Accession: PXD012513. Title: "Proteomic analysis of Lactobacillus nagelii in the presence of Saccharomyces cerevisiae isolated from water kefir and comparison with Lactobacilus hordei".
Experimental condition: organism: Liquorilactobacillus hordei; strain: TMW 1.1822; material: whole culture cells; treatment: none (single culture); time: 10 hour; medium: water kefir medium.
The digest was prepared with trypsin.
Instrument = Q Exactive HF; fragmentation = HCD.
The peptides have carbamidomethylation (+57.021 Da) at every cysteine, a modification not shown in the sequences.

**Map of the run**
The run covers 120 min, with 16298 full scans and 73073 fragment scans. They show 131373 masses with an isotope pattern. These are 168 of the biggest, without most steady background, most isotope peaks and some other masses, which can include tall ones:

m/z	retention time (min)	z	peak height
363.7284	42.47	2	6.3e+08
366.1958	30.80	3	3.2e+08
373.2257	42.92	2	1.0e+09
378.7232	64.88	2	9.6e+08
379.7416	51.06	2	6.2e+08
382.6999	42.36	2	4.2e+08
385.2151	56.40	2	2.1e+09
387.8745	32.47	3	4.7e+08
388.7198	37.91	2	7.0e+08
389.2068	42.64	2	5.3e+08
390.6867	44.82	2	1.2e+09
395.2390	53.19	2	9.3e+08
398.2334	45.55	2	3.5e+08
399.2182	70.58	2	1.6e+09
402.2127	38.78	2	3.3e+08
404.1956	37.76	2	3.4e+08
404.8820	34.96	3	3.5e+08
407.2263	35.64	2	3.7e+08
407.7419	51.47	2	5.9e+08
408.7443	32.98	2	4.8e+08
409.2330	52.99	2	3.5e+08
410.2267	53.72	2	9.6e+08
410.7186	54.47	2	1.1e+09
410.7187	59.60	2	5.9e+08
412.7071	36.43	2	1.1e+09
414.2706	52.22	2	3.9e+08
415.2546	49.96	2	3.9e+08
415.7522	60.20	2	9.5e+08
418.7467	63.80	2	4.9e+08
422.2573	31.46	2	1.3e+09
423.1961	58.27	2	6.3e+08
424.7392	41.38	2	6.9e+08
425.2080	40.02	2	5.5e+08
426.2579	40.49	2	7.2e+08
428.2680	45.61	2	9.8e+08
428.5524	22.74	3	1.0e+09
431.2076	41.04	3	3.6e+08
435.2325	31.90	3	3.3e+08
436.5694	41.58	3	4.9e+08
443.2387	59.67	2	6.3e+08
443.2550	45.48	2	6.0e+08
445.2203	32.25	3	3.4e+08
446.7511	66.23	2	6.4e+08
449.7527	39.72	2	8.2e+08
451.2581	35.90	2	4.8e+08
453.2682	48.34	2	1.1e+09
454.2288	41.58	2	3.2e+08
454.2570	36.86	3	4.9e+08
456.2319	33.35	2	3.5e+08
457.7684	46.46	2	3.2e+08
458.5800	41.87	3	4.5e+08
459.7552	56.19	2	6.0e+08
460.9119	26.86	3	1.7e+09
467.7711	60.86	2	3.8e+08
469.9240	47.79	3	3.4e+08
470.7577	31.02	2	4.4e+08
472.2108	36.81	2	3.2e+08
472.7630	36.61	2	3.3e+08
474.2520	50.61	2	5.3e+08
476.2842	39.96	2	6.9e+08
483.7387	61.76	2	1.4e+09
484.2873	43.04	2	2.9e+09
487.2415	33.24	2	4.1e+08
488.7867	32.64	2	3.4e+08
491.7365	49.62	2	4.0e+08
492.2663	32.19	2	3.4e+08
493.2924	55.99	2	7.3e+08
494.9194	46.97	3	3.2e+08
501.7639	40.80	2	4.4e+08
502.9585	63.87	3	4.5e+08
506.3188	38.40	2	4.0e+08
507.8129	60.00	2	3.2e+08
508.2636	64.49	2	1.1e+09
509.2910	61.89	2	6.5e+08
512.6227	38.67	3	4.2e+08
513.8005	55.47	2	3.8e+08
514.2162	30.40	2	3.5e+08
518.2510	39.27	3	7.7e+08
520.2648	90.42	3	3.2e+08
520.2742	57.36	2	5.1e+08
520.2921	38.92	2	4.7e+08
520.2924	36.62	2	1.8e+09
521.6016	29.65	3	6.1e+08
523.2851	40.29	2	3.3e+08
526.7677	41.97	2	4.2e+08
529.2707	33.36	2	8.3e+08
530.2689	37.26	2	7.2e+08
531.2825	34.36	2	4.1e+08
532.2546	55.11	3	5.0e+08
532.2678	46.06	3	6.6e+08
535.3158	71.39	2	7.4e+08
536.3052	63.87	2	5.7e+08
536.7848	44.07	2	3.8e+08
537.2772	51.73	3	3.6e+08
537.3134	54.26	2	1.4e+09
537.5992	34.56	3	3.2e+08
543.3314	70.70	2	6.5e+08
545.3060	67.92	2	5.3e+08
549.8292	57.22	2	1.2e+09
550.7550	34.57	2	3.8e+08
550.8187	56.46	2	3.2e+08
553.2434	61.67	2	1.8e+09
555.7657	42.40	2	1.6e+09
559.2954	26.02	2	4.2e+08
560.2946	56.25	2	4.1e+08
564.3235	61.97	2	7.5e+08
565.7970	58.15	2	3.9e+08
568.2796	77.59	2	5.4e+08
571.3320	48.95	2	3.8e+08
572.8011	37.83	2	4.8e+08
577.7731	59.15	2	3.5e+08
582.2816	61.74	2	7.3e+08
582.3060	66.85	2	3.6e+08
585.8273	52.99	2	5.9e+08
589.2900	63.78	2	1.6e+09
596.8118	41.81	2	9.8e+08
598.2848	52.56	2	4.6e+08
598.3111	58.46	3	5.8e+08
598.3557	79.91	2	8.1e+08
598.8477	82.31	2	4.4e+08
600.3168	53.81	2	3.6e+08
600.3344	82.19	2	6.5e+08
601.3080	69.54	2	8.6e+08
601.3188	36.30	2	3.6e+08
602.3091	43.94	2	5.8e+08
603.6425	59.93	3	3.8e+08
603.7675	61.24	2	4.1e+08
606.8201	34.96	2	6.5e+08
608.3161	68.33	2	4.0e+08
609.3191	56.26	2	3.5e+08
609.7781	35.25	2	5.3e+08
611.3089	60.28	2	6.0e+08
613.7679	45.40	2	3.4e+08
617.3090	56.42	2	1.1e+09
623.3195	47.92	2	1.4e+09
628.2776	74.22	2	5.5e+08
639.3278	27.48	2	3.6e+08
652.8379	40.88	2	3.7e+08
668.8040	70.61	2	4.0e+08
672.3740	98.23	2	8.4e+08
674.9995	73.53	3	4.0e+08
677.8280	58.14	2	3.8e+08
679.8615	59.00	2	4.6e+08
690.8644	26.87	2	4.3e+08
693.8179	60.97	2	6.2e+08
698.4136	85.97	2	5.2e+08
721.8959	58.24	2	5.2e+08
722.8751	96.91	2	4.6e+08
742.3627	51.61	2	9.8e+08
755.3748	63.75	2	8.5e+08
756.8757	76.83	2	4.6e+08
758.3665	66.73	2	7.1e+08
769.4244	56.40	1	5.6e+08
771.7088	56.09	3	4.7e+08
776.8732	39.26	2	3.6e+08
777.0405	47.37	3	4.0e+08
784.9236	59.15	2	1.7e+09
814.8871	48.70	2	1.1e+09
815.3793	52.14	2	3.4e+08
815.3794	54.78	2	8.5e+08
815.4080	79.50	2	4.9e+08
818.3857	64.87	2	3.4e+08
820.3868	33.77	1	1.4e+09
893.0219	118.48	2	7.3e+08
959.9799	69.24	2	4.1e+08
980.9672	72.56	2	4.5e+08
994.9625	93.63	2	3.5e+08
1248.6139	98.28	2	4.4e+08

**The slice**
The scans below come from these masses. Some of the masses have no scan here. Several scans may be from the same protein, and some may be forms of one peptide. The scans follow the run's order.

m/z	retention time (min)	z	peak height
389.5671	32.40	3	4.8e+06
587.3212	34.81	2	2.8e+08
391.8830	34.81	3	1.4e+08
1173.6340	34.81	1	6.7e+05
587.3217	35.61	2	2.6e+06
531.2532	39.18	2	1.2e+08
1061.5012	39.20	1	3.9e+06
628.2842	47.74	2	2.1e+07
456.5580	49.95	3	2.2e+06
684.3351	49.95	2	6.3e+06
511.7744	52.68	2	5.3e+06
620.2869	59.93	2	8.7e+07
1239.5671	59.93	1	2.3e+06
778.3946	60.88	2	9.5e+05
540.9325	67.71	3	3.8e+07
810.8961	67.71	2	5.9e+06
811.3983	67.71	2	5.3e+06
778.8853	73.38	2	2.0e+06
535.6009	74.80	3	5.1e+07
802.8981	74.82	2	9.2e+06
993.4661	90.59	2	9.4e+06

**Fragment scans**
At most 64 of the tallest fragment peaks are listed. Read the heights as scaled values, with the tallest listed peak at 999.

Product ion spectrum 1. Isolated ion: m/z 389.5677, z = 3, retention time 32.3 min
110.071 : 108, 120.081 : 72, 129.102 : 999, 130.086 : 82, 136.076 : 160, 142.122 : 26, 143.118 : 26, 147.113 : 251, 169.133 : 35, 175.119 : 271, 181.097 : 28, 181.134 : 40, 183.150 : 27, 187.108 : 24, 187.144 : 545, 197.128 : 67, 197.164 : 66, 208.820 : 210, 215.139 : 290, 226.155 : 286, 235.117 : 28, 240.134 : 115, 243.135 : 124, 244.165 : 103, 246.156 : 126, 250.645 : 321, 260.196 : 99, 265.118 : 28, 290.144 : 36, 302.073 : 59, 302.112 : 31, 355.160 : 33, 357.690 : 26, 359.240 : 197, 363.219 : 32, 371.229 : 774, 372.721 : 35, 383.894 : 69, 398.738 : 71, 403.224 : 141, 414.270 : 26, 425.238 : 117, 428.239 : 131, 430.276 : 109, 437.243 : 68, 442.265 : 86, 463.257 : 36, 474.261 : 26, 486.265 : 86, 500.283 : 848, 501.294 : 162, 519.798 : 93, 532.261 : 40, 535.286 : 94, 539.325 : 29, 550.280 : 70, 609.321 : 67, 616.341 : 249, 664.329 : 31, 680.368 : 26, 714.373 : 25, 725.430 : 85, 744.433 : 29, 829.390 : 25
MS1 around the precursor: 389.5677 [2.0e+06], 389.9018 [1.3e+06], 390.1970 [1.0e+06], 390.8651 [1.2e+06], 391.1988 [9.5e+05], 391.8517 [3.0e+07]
Likeliest peptide: KIEAPKPIDR
Estimated probability: 99%
Protein: Glutamine synthetase (BSQ49_07685, A0A3Q8CEV0, Liquorilactobacillus hordei)
Fragment ions:
175.12  y1
250.65  y4++
290.14  y2
363.22  y6++
371.23  b3
383.89  precursor-NH3+++
398.74  y7++
414.27  a4
425.24  b4-NH3
430.28  b8-H2O++
442.27  b4
463.26  y8++
500.28  y4
519.80  y9++
725.43  y6

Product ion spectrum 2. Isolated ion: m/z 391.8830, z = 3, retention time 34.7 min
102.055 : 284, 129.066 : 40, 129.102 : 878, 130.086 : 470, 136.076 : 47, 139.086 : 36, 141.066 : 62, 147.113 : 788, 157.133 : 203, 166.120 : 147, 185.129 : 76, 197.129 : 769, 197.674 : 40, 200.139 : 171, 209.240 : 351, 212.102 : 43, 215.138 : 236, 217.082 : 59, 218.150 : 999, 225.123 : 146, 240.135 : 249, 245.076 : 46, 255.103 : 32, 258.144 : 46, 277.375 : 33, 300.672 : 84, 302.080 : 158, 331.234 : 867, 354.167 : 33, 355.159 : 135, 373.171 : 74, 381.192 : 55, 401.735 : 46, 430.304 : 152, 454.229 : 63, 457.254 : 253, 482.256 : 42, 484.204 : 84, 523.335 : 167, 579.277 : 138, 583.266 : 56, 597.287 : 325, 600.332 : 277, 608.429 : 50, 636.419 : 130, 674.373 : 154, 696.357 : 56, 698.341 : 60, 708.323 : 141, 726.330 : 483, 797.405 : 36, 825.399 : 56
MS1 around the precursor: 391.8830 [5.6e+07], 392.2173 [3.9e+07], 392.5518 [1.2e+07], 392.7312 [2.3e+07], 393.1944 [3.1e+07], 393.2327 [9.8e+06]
Likeliest peptide: ELEKDEVIAK
Estimated probability: 99%
Protein: Glutamine synthetase (BSQ49_07685, A0A3Q8CEV0, Liquorilactobacillus hordei)
Fragment ions:
102.06  a1
129.10  y1-H2O
130.09  y1-NH3
147.11  y1
157.13  int IA-CO
166.12  y3++
185.13  int IA
200.14  y2-H2O
215.14  a2
217.08  int DE-CO
218.15  y2
225.12  b2-H2O
240.14  int EK-H2O
245.08  int DE
258.14  int EK
331.23  y3
354.17  b3-H2O
355.16  int EKD-H2O
373.17  int EKD
401.74  y7++
430.30  y4
457.25  y8-H2O++
482.26  b4-H2O
597.29  b5-H2O
674.37  y6
726.33  b6-H2O
825.40  b7-H2O

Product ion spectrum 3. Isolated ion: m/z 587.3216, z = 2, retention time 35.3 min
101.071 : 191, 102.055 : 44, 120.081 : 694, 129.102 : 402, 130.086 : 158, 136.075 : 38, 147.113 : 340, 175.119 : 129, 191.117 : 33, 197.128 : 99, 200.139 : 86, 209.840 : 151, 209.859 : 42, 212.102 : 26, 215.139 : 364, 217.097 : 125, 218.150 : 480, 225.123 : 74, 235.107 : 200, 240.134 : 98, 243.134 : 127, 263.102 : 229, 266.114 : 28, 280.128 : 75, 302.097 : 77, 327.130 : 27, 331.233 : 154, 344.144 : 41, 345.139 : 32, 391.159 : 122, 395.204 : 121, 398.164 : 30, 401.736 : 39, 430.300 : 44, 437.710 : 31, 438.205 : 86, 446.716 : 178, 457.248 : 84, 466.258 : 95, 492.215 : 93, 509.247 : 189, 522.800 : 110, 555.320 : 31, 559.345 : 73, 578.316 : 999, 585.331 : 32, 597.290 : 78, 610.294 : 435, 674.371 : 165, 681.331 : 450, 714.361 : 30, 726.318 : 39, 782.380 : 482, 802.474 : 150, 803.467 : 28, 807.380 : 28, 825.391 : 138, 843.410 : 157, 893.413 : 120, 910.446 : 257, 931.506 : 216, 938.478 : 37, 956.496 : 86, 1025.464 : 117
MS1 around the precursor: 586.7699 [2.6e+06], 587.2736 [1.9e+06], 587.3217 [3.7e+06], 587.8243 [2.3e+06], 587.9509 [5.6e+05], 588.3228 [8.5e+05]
Same neutral mass as scan 2, in a different charge state. Shared peaks include that scan's y1, y2, y3, y4, y6 and y7++.
Likeliest peptide: ELEKDEVIAK
Estimated probability: 99%
Protein: Glutamine synthetase (BSQ49_07685, A0A3Q8CEV0, Liquorilactobacillus hordei)
Fragment ions:
102.06  a1
129.10  y1-H2O
130.09  y1-NH3
147.11  y1
200.14  y2-H2O
215.14  a2
218.15  y2
225.12  b2-H2O
243.13  b2
331.23  y3
344.14  int DEV
401.74  y7++
430.30  y4
466.26  y8++
522.80  y9++
559.35  y5
578.32  precursor-H2O++
597.29  b5-H2O
674.37  y6
802.47  y7
825.39  b7-H2O
843.41  b7
931.51  y8
938.48  b8-H2O
956.50  b8
Likely also present: FDQTATNGYR [z=2] - y1 175.12, b2 263.10, b3 391.16, y3 395.20, y4 509.25, y5 610.29, y6 681.33, y7 782.38, y9 1025.46

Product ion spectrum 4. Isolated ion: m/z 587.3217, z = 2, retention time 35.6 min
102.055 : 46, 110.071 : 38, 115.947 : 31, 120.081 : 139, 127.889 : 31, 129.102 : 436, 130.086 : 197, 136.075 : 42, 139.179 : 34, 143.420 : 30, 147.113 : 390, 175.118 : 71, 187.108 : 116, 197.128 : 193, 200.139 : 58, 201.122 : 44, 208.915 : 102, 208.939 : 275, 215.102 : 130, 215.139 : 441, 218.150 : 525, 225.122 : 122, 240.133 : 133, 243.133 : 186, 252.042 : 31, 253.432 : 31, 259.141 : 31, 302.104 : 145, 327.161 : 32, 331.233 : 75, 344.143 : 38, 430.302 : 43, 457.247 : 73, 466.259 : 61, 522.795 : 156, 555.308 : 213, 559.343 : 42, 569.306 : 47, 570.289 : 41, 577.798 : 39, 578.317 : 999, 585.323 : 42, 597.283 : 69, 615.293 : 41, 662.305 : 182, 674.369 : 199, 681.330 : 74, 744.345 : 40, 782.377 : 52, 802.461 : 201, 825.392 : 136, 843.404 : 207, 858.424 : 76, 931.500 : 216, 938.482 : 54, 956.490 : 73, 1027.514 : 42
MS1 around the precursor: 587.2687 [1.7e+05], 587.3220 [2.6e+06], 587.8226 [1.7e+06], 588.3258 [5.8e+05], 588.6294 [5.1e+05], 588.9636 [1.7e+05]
The same precursor as scan 3 and at about the same time. The peaks in common include scan 3's y3, y4, y5, y6, y7, y8, y8++ and y9++.
Likeliest peptide: ELEKDEVIAK
Estimated probability: 99%
Protein: Glutamine synthetase (BSQ49_07685, A0A3Q8CEV0, Liquorilactobacillus hordei)
Fragment ions:
102.06  a1
129.10  y1-H2O
130.09  y1-NH3
147.11  y1
200.14  y2-H2O
201.12  y2-NH3
215.14  a2
218.15  y2
225.12  b2-H2O
243.13  b2
331.23  y3
344.14  int DEV
430.30  y4
457.25  y8-H2O++
466.26  y8++
522.80  y9++
559.34  y5
578.32  precursor-H2O++
597.28  b5-H2O
615.29  b5
674.37  y6
744.35  b6
802.46  y7
825.39  b7-H2O
843.40  b7
931.50  y8
938.48  b8-H2O
956.49  b8
1027.51  b9

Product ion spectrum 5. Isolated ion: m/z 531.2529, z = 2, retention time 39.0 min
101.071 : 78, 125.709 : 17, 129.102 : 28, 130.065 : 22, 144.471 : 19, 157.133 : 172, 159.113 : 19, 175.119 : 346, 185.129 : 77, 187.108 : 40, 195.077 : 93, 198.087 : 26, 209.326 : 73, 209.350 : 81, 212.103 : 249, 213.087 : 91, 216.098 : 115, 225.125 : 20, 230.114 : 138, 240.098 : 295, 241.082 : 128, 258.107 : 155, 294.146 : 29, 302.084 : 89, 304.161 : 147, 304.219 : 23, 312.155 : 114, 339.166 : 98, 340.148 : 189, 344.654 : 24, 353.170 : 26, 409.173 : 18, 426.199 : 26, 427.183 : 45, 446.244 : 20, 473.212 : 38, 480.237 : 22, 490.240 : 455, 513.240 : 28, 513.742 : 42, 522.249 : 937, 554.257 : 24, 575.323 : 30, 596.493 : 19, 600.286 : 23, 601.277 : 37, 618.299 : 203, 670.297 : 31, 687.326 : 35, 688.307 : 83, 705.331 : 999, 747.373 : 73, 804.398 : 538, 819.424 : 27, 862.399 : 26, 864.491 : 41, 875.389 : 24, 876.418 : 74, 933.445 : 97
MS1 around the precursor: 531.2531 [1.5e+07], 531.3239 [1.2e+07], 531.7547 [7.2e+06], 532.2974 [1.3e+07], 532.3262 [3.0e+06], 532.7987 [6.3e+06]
Likeliest peptide: QEVSQWER
Estimated probability: 99%
Protein: Glutamine synthetase (BSQ49_07685, A0A3Q8CEV0, Liquorilactobacillus hordei)
Fragment ions:
101.07  a1
159.11  int VS-CO
175.12  y1
187.11  int VS
198.09  int SQ-H2O
216.10  int SQ
230.11  a2
240.10  b2-H2O
241.08  b2-NH3
258.11  b2
304.16  y2
339.17  b3-H2O
340.15  b3-NH3
344.65  y5-NH3++
353.17  y5++
426.20  b4-H2O
427.18  b4-NH3
473.21  y3-NH3
490.24  y3
522.25  precursor-H2O++
554.26  b5-H2O
600.29  y4-H2O
601.28  y4-NH3
618.30  y4
687.33  y5-H2O
688.31  y5-NH3
705.33  y5
804.40  y6
933.45  y7

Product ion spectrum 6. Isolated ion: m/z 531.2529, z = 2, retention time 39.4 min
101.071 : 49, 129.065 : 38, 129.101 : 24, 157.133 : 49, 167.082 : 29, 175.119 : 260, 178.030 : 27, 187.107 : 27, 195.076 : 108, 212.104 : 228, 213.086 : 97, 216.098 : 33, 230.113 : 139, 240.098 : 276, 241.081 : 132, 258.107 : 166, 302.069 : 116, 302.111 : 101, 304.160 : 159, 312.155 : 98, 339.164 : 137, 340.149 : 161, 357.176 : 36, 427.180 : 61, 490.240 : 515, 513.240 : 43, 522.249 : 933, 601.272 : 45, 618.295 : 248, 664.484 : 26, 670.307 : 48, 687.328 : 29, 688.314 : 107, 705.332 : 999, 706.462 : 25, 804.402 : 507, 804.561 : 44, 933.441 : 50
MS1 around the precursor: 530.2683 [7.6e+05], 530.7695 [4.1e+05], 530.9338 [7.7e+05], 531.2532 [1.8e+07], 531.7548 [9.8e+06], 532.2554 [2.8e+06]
The same precursor as scan 5 and at about the same time. The peaks in common include that scan's b2, y1, y2, y3, y4, y5, y6 and y7.
Likeliest peptide: QEVSQWER
Estimated probability: 99%
Protein: Glutamine synthetase (BSQ49_07685, A0A3Q8CEV0, Liquorilactobacillus hordei)
Fragment ions:
101.07  a1
175.12  y1
187.11  int VS
216.10  int SQ
230.11  a2
240.10  b2-H2O
241.08  b2-NH3
258.11  b2
304.16  y2
339.16  b3-H2O
340.15  b3-NH3
357.18  b3
427.18  b4-NH3
490.24  y3
522.25  precursor-H2O++
601.27  y4-NH3
618.30  y4
687.33  y5-H2O
688.31  y5-NH3
705.33  y5
804.40  y6
933.44  y7

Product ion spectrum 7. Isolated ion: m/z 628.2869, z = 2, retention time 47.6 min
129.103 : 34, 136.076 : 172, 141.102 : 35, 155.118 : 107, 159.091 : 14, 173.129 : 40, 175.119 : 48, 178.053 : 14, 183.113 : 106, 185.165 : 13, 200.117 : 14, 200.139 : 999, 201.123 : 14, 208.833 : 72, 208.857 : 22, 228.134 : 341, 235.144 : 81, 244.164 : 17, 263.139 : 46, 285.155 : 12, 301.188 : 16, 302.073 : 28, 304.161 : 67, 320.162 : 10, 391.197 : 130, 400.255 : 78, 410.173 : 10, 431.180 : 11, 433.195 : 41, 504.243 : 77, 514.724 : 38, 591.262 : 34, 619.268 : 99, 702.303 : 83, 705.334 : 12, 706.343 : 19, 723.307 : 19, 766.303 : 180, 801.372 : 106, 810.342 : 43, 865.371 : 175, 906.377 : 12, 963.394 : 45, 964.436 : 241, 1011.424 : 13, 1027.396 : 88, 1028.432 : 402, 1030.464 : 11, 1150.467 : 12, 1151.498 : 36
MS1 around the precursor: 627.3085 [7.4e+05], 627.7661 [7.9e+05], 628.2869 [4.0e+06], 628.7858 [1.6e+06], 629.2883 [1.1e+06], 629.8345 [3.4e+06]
Likeliest peptide: NIYVM[+15.9949]DAEER
Estimated probability: 99%
Protein: Glutamine synthetase (BSQ49_07685, A0A3Q8CEV0, Liquorilactobacillus hordei)
Fragment ions:
136.08  immonium Y
175.12  y1
200.14  a2
228.13  b2
235.14  int YV-CO
263.14  int YV
304.16  y2
391.20  b3
410.17  int YVM[+15.9949]
433.20  y7++
504.24  y4
514.72  y8++
619.27  y5
702.30  y6-CH4SO
766.30  y6
801.37  y7-CH4SO
865.37  y7
964.44  y8-CH4SO
1028.43  y8

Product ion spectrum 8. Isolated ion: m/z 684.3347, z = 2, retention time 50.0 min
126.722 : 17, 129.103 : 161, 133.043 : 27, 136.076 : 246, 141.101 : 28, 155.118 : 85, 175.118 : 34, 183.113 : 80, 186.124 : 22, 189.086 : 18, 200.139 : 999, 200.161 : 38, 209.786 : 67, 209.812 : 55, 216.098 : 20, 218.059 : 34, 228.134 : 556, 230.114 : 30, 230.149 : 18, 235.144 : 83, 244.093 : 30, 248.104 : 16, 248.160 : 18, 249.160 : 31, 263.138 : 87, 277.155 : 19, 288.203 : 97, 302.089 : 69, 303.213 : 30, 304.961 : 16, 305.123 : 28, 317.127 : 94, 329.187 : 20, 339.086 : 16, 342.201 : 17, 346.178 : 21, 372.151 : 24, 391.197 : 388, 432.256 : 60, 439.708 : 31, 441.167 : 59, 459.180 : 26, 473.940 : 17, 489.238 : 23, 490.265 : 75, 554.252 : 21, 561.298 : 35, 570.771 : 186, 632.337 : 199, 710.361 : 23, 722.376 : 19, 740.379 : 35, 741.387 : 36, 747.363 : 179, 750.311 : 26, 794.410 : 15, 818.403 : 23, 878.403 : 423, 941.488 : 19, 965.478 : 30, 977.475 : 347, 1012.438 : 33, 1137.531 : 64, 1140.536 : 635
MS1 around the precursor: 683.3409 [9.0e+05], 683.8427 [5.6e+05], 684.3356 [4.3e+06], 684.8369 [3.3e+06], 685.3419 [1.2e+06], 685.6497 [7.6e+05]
Against scan 7, the neutral mass is about 112.10 Da heavier. The peaks in common include that scan's b2 and b3. Moved by the same mass, divided by the ion's charge: that scan's y6 to 878.40 (y7 here), y7 to 977.48 (y8 here), y7++ to 489.24 (y8++ here), y8 to 1140.54 (y9 here), y8++ to 570.77 (y9++ here).
Likeliest peptide: NIYVMDAEERK
Estimated probability: 99%
Protein: Glutamine synthetase (BSQ49_07685, A0A3Q8CEV0, Liquorilactobacillus hordei)
Fragment ions:
129.10  y1-H2O
136.08  immonium Y
200.14  a2
228.13  b2
235.14  int YV-CO
249.16  int IY-CO
263.14  int YV
277.16  int IY
303.21  y2
391.20  b3
432.26  y3
439.71  y7++
489.24  y8++
490.27  b4
561.30  y4
570.77  y9++
632.34  y5
747.36  y6
878.40  y7
977.48  y8
1140.54  y9

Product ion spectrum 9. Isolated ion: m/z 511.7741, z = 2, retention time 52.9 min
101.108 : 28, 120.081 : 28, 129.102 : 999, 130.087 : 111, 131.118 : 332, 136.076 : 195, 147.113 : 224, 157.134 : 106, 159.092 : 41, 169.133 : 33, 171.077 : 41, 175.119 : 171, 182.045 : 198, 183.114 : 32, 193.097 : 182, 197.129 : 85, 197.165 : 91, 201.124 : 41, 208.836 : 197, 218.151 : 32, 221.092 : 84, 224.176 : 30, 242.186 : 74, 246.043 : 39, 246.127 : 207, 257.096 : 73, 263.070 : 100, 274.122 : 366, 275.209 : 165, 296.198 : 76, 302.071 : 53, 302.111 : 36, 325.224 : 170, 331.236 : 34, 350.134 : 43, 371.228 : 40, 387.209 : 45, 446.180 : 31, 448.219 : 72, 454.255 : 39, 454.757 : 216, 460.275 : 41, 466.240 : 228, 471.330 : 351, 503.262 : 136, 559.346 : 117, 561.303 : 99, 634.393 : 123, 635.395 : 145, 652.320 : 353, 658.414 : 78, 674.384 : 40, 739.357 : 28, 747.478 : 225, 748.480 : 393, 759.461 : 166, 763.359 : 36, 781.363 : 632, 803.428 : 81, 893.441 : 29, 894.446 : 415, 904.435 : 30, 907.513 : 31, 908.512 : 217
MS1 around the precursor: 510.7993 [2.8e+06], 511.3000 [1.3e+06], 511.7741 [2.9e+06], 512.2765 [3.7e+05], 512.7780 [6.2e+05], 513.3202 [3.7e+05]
Likeliest peptide: KLEWGAYR
Estimated probability: 99%
Protein: Glutamine synthetase (BSQ49_07685, A0A3Q8CEV0, Liquorilactobacillus hordei)
Fragment ions:
101.11  a1
136.08  immonium Y
159.09  immonium W
175.12  y1
224.18  b2-H2O
242.19  b2
371.23  b3
466.24  y4
503.26  precursor-NH3++
652.32  y5
781.36  y6
894.45  y7

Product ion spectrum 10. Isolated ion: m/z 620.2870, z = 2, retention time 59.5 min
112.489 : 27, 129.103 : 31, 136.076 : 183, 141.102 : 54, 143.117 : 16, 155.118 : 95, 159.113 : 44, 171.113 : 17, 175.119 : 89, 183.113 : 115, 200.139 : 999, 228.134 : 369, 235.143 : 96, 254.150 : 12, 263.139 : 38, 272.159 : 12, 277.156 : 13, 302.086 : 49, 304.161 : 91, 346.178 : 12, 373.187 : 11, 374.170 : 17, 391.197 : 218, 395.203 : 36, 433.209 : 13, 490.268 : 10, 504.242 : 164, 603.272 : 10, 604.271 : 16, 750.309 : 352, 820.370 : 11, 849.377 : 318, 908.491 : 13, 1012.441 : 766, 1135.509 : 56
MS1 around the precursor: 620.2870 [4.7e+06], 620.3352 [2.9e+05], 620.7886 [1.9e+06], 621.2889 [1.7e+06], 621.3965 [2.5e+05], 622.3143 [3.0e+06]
Compared with scan 7, the neutral mass is about 16.00 Da lighter. The peaks in common include scan 7's b2, b3, y1, y2 and y4. Moved by the same mass: that scan's y6 to 750.31, y7 to 849.38, y8 to 1012.44.
Likeliest peptide: NIYVMDAEER
Estimated probability: 99%
Protein: Glutamine synthetase (BSQ49_07685, A0A3Q8CEV0, Liquorilactobacillus hordei)
Fragment ions:
136.08  immonium Y
175.12  y1
200.14  a2
228.13  b2
235.14  int YV-CO
263.14  int YV
277.16  int IY
304.16  y2
373.19  b3-H2O
374.17  b3-NH3
391.20  b3
433.21  y3
490.27  b4
504.24  y4
750.31  y6
849.38  y7
1012.44  y8

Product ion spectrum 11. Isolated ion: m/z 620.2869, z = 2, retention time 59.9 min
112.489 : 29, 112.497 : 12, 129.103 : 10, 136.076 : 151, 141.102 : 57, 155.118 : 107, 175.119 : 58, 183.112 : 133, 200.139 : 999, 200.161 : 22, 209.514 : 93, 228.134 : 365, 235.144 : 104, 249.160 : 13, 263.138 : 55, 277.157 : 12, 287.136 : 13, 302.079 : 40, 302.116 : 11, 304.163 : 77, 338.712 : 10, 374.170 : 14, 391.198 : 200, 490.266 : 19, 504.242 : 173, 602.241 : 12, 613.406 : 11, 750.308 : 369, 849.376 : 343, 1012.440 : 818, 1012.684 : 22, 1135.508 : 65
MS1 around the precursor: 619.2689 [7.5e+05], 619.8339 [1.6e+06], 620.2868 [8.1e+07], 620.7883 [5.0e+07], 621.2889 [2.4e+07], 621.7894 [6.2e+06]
The same precursor as scan 10 and at about the same time. The peaks in common include that scan's b3, b4, y1, y2, y4, y6, y7 and y8.
Likeliest peptide: NIYVMDAEER
Estimated probability: 99%
Protein: Glutamine synthetase (BSQ49_07685, A0A3Q8CEV0, Liquorilactobacillus hordei)
Fragment ions:
136.08  immonium Y
175.12  y1
200.14  a2
228.13  b2
235.14  int YV-CO
249.16  int IY-CO
263.14  int YV
277.16  int IY
287.14  y2-NH3
304.16  y2
374.17  b3-NH3
391.20  b3
490.27  b4
504.24  y4
602.24  y5-NH3
750.31  y6
849.38  y7
1012.44  y8

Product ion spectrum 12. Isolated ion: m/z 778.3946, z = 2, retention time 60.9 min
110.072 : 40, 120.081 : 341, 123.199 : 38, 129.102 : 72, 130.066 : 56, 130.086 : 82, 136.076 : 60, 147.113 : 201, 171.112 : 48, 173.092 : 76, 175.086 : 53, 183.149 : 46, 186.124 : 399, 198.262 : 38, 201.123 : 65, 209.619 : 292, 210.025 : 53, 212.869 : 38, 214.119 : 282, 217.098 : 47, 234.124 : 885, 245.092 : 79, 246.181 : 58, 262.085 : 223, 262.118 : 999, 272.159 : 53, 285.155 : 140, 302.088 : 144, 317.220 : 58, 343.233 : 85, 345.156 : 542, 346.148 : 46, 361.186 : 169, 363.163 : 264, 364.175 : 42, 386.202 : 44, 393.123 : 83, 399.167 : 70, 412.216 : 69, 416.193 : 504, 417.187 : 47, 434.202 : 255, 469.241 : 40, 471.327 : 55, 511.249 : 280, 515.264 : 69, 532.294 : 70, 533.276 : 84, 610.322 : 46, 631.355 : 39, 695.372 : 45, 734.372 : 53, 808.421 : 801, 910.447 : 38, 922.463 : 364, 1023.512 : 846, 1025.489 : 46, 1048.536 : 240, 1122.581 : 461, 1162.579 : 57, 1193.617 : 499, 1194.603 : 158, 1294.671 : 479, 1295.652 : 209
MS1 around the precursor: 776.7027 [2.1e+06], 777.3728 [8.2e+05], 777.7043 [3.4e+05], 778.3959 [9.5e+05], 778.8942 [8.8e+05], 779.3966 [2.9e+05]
Likeliest peptide: NFTAVTNPTVNSYK
Estimated probability: 90%
Protein: Glutamine synthetase (BSQ49_07685, A0A3Q8CEV0, Liquorilactobacillus hordei)
Fragment ions:
120.08  immonium F
129.10  y1-H2O
130.09  y1-NH3
136.08  immonium Y
147.11  y1
171.11  int AV
173.09  int TA
186.12  int VN-CO
201.12  int VT
214.12  int VN
234.12  a2
245.09  b2-NH3
262.12  b2
272.16  int TAV
345.16  b3-H2O
363.16  b3
386.20  int AVTN
412.22  int VTNP
416.19  b4-H2O
434.20  b4
511.25  y4
515.26  b5-H2O
533.28  b5
610.32  y5
808.42  y7
922.46  y8
1023.51  y9
1122.58  y10
1193.62  y11
1294.67  y12

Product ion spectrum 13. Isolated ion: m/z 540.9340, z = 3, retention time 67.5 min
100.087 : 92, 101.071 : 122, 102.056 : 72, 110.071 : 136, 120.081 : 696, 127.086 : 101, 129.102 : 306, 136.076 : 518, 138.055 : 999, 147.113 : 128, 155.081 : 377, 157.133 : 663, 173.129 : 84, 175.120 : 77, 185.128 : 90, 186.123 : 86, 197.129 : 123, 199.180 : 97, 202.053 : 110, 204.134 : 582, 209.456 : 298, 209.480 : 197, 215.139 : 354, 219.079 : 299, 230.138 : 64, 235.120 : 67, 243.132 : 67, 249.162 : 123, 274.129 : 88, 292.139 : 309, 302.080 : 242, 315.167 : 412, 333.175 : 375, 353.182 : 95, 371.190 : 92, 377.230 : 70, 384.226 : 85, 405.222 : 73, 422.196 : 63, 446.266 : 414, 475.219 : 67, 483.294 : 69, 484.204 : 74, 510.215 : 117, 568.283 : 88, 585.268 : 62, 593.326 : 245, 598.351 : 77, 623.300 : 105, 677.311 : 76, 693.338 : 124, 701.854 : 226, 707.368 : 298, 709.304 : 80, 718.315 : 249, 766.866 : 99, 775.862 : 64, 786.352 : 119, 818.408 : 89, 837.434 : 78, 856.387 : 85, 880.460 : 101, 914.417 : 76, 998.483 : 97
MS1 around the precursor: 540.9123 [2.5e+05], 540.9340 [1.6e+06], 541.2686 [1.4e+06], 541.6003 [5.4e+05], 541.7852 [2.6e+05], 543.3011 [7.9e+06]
Likeliest peptide: AM[+15.9949]GPHLYQNFIEGK
Estimated probability: 99%
Protein: Glutamine synthetase (BSQ49_07685, A0A3Q8CEV0, Liquorilactobacillus hordei)
Fragment ions:
101.07  immonium Q
102.06  immonium E
110.07  immonium H
120.08  immonium F
129.10  y1-H2O
136.08  immonium Y
147.11  y1
155.08  b2-CH4SO
186.12  y2-H2O
204.13  y2
215.14  int IE-CO
219.08  b2
235.12  int PH
243.13  int IE
292.14  int GPH
315.17  y3-H2O
333.18  y3
405.22  int GPHL
446.27  y4
510.22  b5
593.33  y5
623.30  b6
693.34  y12-NH3++
701.85  y12++
707.37  y6
766.87  y13-NH3++
786.35  b7
818.41  y7-NH3
914.42  b8
998.48  y8

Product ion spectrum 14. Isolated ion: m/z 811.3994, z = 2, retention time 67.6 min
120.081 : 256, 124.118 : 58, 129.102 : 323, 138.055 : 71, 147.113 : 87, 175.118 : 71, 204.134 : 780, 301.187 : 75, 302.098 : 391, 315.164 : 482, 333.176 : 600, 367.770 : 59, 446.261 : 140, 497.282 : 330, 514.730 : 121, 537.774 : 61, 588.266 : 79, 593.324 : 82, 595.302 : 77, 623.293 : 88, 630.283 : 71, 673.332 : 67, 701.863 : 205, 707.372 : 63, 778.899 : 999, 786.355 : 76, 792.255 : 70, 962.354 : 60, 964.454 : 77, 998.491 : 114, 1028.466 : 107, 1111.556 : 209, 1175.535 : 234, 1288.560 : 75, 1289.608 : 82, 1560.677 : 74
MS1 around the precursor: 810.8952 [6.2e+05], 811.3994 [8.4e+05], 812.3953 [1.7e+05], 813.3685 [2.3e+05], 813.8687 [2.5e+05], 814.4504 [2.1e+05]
Likeliest peptide: AM[+15.9949]GPHLYQNFIEGK with an M+1 precursor
Estimated probability: 99%
Protein: Glutamine synthetase (BSQ49_07685, A0A3Q8CEV0, Liquorilactobacillus hordei)
Fragment ions:
120.08  immonium F
129.10  y1-H2O
147.11  y1
204.13  y2
315.16  y3-H2O
333.18  y3
446.26  y4
514.73  b9++
588.27  b10++
593.32  y5
595.30  a6
623.29  b6
701.86  y12++
707.37  y6
778.90  precursor-CH4SO++
786.36  b7
964.45  b9-CH4SO
998.49  y8
1028.47  b9
1111.56  y9
1175.54  b10

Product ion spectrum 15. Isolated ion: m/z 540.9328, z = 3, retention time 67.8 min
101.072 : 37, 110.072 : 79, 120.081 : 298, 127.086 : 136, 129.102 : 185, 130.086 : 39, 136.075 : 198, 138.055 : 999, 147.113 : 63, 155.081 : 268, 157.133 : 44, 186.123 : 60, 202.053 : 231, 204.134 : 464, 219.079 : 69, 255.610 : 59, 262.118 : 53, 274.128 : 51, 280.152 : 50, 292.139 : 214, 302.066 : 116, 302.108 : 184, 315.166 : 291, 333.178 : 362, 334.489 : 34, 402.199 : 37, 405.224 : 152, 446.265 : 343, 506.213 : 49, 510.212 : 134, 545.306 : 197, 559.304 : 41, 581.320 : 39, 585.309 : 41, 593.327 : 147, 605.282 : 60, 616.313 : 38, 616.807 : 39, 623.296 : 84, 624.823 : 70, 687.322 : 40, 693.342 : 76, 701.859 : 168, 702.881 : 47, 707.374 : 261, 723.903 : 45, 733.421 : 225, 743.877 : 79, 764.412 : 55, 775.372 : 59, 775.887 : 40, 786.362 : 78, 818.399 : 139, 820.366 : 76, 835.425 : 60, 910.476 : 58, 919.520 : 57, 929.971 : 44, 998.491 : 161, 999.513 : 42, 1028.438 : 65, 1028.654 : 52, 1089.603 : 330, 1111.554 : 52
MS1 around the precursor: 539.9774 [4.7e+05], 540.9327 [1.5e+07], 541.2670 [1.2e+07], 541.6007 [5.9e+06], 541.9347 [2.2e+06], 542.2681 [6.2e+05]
Same precursor as scan 13 and at about the same time. The peaks in common include scan 13's y1, y2, y3, y4, y5, y6, y8 and y12++.
Likeliest peptide: AM[+15.9949]GPHLYQNFIEGK
Estimated probability: 99%
Protein: Glutamine synthetase (BSQ49_07685, A0A3Q8CEV0, Liquorilactobacillus hordei)
Fragment ions:
110.07  immonium H
120.08  immonium F
129.10  y1-H2O
130.09  y1-NH3
136.08  immonium Y
147.11  y1
155.08  b2-CH4SO
186.12  y2-H2O
204.13  y2
219.08  b2
255.61  b5++
262.12  int NF
292.14  int GPH
315.17  y3-H2O
333.18  y3
405.22  int GPHL
446.27  y4
506.21  b9-NH3++
510.21  b5
593.33  y5
605.28  b6-H2O
616.31  y10-NH3++
623.30  b6
624.82  y10++
693.34  y12-NH3++
701.86  y12++
707.37  y6
775.37  y13++
786.36  b7
818.40  y7-NH3
835.43  y7
998.49  y8

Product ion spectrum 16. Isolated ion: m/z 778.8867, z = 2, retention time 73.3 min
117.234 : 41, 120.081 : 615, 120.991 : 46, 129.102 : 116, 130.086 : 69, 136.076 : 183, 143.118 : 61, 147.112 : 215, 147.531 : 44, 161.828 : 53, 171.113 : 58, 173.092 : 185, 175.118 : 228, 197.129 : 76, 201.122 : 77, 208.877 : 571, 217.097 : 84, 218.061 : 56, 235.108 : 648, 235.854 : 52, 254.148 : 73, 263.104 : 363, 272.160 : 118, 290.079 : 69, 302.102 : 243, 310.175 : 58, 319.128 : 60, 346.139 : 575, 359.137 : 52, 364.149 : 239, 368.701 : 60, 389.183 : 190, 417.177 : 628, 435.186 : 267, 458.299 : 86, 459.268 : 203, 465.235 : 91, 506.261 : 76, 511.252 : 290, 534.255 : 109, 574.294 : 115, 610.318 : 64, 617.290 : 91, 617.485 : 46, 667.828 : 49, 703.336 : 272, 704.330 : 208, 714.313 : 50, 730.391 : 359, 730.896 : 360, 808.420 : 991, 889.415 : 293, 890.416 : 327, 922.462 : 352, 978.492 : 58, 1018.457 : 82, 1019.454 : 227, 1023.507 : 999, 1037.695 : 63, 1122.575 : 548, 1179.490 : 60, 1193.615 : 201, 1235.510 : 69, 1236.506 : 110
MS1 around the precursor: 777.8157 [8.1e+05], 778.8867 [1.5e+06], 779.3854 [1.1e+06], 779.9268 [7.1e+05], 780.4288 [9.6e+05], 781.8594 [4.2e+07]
Relative to scan 12, this peptide measures about 0.98 Da heavier. Recurring here: scan 12's y1, y4, y5, y7, y8, y9, y10 and y11. Moved by the same mass: scan 12's b2 to 263.10, b3 to 364.15, b4 to 435.19, b5 to 534.26.
Likeliest peptide: N[+0.9840]FTAVTNPTVNSYK
Estimated probability: 99%
Protein: Glutamine synthetase (BSQ49_07685, A0A3Q8CEV0, Liquorilactobacillus hordei)
Fragment ions:
120.08  immonium F
129.10  y1-H2O
130.09  y1-NH3
136.08  immonium Y
143.12  int AV-CO
147.11  y1
171.11  int AV
173.09  int TA
201.12  int VT
235.11  a2
254.15  int TAV-H2O
263.10  b2
272.16  int TAV
310.18  y2
346.14  b3-H2O
364.15  b3
417.18  b4-H2O
435.19  b4
506.26  a5
511.25  y4
534.26  b5
610.32  y5
617.29  b6-H2O
808.42  y7
922.46  y8
1023.51  y9
1122.58  y10
1193.62  y11

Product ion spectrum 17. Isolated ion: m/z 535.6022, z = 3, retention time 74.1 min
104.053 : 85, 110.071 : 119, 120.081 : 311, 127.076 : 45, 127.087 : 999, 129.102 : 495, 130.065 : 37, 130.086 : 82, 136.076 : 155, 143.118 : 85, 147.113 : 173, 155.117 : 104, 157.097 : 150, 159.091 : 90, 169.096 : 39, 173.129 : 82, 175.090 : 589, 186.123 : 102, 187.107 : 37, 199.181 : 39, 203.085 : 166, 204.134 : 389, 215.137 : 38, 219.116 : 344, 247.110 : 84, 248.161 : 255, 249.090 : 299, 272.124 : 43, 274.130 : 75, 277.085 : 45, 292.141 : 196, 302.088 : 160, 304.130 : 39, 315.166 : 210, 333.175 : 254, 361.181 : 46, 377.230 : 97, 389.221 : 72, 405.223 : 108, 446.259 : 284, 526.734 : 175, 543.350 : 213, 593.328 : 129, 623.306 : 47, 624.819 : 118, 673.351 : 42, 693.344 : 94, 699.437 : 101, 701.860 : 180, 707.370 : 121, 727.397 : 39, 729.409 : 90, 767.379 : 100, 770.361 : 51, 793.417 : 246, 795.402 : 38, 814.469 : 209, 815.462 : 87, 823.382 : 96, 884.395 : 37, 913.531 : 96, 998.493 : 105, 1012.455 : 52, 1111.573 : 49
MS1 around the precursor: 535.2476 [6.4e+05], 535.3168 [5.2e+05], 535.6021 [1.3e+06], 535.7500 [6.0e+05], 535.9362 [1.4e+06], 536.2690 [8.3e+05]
Compared with scan 15, the neutral mass is about 15.99 Da lighter. The peaks in common include scan 15's y2, y3, y4, y5, y6, y8, y10++ and y12++. Shifted by that mass, divided by the ion's charge: that scan's b2 to 203.09, b7 to 770.36, y13++ to 767.38.
Likeliest peptide: AMGPHLYQNFIEGK
Estimated probability: 99%
Protein: Glutamine synthetase (BSQ49_07685, A0A3Q8CEV0, Liquorilactobacillus hordei)
Fragment ions:
104.05  immonium M
110.07  immonium H
120.08  immonium F
129.10  y1-H2O
130.09  y1-NH3
136.08  immonium Y
147.11  y1
175.09  a2
186.12  y2-H2O
187.11  y2-NH3
203.09  b2
204.13  y2
292.14  int GPH
315.17  y3-H2O
333.18  y3
405.22  int GPHL
446.26  y4
593.33  y5
624.82  y10++
673.35  y11++
693.34  y12-NH3++
701.86  y12++
707.37  y6
767.38  y13++
770.36  b7
998.49  y8
1012.46  b9
1111.57  y9

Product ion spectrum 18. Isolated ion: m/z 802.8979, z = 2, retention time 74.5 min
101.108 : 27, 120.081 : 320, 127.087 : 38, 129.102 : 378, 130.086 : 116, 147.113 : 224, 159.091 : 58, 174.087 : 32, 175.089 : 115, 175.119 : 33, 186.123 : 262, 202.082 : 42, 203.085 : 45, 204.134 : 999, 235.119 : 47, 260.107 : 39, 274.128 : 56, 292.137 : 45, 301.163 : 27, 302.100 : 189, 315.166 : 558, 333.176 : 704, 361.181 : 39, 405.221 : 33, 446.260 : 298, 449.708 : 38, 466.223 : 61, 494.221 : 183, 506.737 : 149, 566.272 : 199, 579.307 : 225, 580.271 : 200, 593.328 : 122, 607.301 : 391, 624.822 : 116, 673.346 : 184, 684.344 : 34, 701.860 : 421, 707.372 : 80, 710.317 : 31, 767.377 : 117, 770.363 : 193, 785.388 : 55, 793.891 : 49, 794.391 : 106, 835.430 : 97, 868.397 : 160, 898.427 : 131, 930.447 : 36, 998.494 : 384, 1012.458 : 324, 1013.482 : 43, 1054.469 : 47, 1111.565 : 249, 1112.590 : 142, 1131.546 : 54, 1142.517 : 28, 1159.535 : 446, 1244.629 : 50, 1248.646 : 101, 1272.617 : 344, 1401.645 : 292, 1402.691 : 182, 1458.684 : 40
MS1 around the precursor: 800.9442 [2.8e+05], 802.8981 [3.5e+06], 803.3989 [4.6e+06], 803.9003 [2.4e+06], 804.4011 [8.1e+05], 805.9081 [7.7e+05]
The same neutral mass as scan 17, at another charge and at about the same time. The peaks in common include scan 17's y5, y6, y8, y9, y10++, y11++, y12++ and y13++.
Likeliest peptide: AMGPHLYQNFIEGK
Estimated probability: 99%
Protein: Glutamine synthetase (BSQ49_07685, A0A3Q8CEV0, Liquorilactobacillus hordei)
Fragment ions:
101.11  immonium K
120.08  immonium F
129.10  y1-H2O
130.09  y1-NH3
147.11  y1
175.09  a2
186.12  y2-H2O
203.09  b2
204.13  y2
235.12  int PH
260.11  b3
315.17  y3-H2O
333.18  y3
405.22  int GPHL
446.26  y4
466.22  a5
494.22  b5
506.74  b9++
579.31  a6
580.27  b10++
593.33  y5
607.30  b6
624.82  y10++
673.35  y11++
701.86  y12++
707.37  y6
767.38  y13++
770.36  b7
793.89  precursor-H2O++
794.39  precursor-NH3++
835.43  y7
898.43  b8
998.49  y8
1012.46  b9
1111.57  y9
1131.55  a10
1142.52  b10-NH3
1159.54  b10
1244.63  a11
1248.65  y10
1272.62  b11
1401.65  b12
1458.68  b13

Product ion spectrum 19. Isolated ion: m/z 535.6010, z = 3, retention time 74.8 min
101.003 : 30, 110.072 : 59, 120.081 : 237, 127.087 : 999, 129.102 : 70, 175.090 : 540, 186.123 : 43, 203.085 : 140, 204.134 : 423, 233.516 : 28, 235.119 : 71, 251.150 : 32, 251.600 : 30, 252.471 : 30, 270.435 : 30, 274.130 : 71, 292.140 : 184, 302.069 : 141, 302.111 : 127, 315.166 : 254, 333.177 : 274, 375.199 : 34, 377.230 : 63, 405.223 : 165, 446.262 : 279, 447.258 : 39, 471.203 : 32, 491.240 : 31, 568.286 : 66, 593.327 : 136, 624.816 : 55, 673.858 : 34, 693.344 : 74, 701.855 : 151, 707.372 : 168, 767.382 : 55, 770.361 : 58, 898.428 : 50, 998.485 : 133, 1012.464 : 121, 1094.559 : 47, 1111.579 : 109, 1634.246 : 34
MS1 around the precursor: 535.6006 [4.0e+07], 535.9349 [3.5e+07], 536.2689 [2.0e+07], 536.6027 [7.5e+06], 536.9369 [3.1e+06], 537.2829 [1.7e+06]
Same neutral mass as scan 18, at another charge and at about the same time. Shared peaks include that scan's y4, y5, y6, y8, y9, y10++, y12++ and y13++.
Likeliest peptide: AMGPHLYQNFIEGK
Estimated probability: 99%
Protein: Glutamine synthetase (BSQ49_07685, A0A3Q8CEV0, Liquorilactobacillus hordei)
Fragment ions:
110.07  immonium H
120.08  immonium F
129.10  y1-H2O
175.09  a2
186.12  y2-H2O
203.09  b2
204.13  y2
235.12  int PH
251.15  int HL
292.14  int GPH
315.17  y3-H2O
333.18  y3
405.22  int GPHL
446.26  y4
491.24  y8-NH3++
593.33  y5
624.82  y10++
693.34  y12-NH3++
701.86  y12++
707.37  y6
767.38  y13++
770.36  b7
898.43  b8
998.49  y8
1012.46  b9
1094.56  y9-NH3
1111.58  y9

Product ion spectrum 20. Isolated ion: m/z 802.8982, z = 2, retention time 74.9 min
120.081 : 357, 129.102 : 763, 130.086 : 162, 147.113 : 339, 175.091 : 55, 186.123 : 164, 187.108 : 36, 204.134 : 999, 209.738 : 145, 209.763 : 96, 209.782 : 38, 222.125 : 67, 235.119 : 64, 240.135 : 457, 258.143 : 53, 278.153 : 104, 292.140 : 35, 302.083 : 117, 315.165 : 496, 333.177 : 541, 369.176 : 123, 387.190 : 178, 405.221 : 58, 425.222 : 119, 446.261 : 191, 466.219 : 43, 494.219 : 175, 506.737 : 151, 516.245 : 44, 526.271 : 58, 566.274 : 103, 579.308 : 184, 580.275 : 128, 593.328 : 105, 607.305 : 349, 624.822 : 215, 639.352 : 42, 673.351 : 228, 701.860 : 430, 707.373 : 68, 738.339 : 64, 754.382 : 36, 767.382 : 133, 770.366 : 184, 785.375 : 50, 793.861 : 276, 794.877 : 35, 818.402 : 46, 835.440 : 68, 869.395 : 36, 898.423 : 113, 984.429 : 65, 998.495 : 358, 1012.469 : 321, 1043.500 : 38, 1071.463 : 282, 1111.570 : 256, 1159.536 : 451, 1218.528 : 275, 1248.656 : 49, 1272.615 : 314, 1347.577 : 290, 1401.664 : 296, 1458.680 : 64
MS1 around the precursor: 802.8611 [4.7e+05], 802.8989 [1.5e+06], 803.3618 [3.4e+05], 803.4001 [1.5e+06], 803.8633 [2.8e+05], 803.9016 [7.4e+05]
Same precursor as scan 18 and at about the same time. Recurring here: that scan's y6, y7, y8, y9, y10++, y11++, y12++ and y13++.
Likeliest peptide: AMGPHLYQNFIEGK
Estimated probability: 99%
Protein: Glutamine synthetase (BSQ49_07685, A0A3Q8CEV0, Liquorilactobacillus hordei)
Fragment ions:
120.08  immonium F
129.10  y1-H2O
130.09  y1-NH3
147.11  y1
175.09  a2
186.12  y2-H2O
187.11  y2-NH3
204.13  y2
235.12  int PH
292.14  int GPH
315.17  y3-H2O
333.18  y3
446.26  y4
494.22  b5
506.74  b9++
579.31  a6
580.28  b10++
593.33  y5
607.31  b6
624.82  y10++
673.35  y11++
701.86  y12++
707.37  y6
767.38  y13++
770.37  b7
818.40  y7-NH3
835.44  y7
898.42  b8
998.50  y8
1012.47  b9
1111.57  y9
1159.54  b10
1272.62  b11
1401.66  b12
1458.68  b13
Likely also present: EKEFSDDDLTFMK [z=2] - b2 258.14, y2 278.15, b3 387.19, y3 425.22, y4 526.27, y5 639.35, y6 754.38, y8 984.43, y9 1071.46, y10 1218.53, y11 1347.58

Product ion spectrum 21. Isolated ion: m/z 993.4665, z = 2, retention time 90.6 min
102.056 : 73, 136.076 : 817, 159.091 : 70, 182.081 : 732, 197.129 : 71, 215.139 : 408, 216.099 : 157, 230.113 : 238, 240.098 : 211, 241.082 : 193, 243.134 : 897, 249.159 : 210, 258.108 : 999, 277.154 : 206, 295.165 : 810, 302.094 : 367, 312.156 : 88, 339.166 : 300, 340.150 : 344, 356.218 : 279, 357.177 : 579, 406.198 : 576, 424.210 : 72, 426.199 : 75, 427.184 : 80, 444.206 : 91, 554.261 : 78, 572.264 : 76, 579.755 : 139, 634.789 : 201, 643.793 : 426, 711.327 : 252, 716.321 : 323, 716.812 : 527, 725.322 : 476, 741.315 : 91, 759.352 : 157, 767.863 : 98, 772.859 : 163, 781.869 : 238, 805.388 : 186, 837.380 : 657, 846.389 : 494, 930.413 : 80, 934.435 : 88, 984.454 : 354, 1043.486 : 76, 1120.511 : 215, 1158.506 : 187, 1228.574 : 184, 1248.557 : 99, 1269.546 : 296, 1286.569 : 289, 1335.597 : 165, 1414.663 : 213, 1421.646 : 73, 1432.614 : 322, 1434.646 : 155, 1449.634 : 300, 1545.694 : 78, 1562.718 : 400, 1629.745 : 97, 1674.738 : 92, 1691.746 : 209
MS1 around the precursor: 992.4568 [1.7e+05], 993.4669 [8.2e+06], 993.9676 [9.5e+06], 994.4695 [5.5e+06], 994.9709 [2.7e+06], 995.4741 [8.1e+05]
Against scan 5, this peptide measures about 924.43 Da heavier. Shared peaks include that scan's b2. Shifted by that mass: that scan's y2 to 1228.57 (y9 here), y3 to 1414.66 (y10 here), y5 to 1629.75 (y12 here).
Likeliest peptide: QEVSQWERDQYLELY
Estimated probability: 99%
Protein: Glutamine synthetase (BSQ49_07685, A0A3Q8CEV0, Liquorilactobacillus hordei)
Fragment ions:
102.06  immonium E
136.08  immonium Y
159.09  immonium W
182.08  y1
215.14  int LE-CO
216.10  int SQ
230.11  a2
240.10  b2-H2O
241.08  b2-NH3
243.13  int LE
258.11  b2
277.15  y2-H2O
295.17  y2
339.17  b3-H2O
340.15  b3-NH3
356.22  int LEL
357.18  b3
406.20  y3-H2O
424.21  y3
426.20  b4-H2O
427.18  b4-NH3
444.21  b4
554.26  b5-H2O
572.26  b5
579.76  b9++
634.79  b10-H2O++
643.79  b10++
716.32  b11-H2O++
716.81  b11-NH3++
725.32  b11++
741.32  b6-NH3
772.86  b12-H2O++
781.87  b12++
837.38  b13-H2O++
846.39  b13++
984.45  precursor-H2O++
1043.49  b8
1158.51  b9
1228.57  y9
1269.55  b10-NH3
1286.57  b10
1414.66  y10
1421.65  a11
1432.61  b11-NH3
1449.63  b11
1545.69  b12-NH3
1562.72  b12
1629.75  y12
1674.74  b13-NH3
1691.75  b13

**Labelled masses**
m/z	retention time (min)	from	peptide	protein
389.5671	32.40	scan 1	KIEAPKPIDR	Glutamine synthetase (A0A3Q8CEV0)
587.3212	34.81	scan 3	ELEKDEVIAK	Glutamine synthetase (A0A3Q8CEV0)
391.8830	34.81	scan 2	ELEKDEVIAK	Glutamine synthetase (A0A3Q8CEV0)
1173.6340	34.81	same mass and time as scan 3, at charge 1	ELEKDEVIAK	Glutamine synthetase (A0A3Q8CEV0)
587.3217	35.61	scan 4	ELEKDEVIAK	Glutamine synthetase (A0A3Q8CEV0)
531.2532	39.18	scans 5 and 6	QEVSQWER	Glutamine synthetase (A0A3Q8CEV0)
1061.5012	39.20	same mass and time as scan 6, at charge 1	QEVSQWER	Glutamine synthetase (A0A3Q8CEV0)
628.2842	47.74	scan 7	NIYVM[+15.9949]DAEER	Glutamine synthetase (A0A3Q8CEV0)
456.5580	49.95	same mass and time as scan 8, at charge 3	NIYVMDAEERK	Glutamine synthetase (A0A3Q8CEV0)
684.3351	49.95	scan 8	NIYVMDAEERK	Glutamine synthetase (A0A3Q8CEV0)
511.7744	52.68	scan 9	KLEWGAYR	Glutamine synthetase (A0A3Q8CEV0)
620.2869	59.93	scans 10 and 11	NIYVMDAEER	Glutamine synthetase (A0A3Q8CEV0)
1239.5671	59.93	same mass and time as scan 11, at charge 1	NIYVMDAEER	Glutamine synthetase (A0A3Q8CEV0)
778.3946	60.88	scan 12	NFTAVTNPTVNSYK	Glutamine synthetase (A0A3Q8CEV0)
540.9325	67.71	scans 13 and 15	AM[+15.9949]GPHLYQNFIEGK	Glutamine synthetase (A0A3Q8CEV0)
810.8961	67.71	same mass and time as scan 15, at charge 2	AM[+15.9949]GPHLYQNFIEGK	Glutamine synthetase (A0A3Q8CEV0)
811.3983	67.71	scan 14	AM[+15.9949]GPHLYQNFIEGK with an M+1 precursor	Glutamine synthetase (A0A3Q8CEV0)
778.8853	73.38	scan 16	N[+0.9840]FTAVTNPTVNSYK	Glutamine synthetase (A0A3Q8CEV0)
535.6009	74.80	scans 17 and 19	AMGPHLYQNFIEGK	Glutamine synthetase (A0A3Q8CEV0)
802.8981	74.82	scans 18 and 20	AMGPHLYQNFIEGK	Glutamine synthetase (A0A3Q8CEV0)
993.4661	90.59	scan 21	QEVSQWERDQYLELY	Glutamine synthetase (A0A3Q8CEV0)

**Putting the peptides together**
- Scans 1, 2, 3, 4, 5, 6, 7, 8, 9, 10, 11, 12, 13, 14, 15, 16, 17, 18, 19, 20 and 21: 9 peptides of Glutamine synthetase (BSQ49_07685, A0A3Q8CEV0, Liquorilactobacillus hordei). These scans cover residues 287-300, 364-384 and 401-447 of its 447 residues.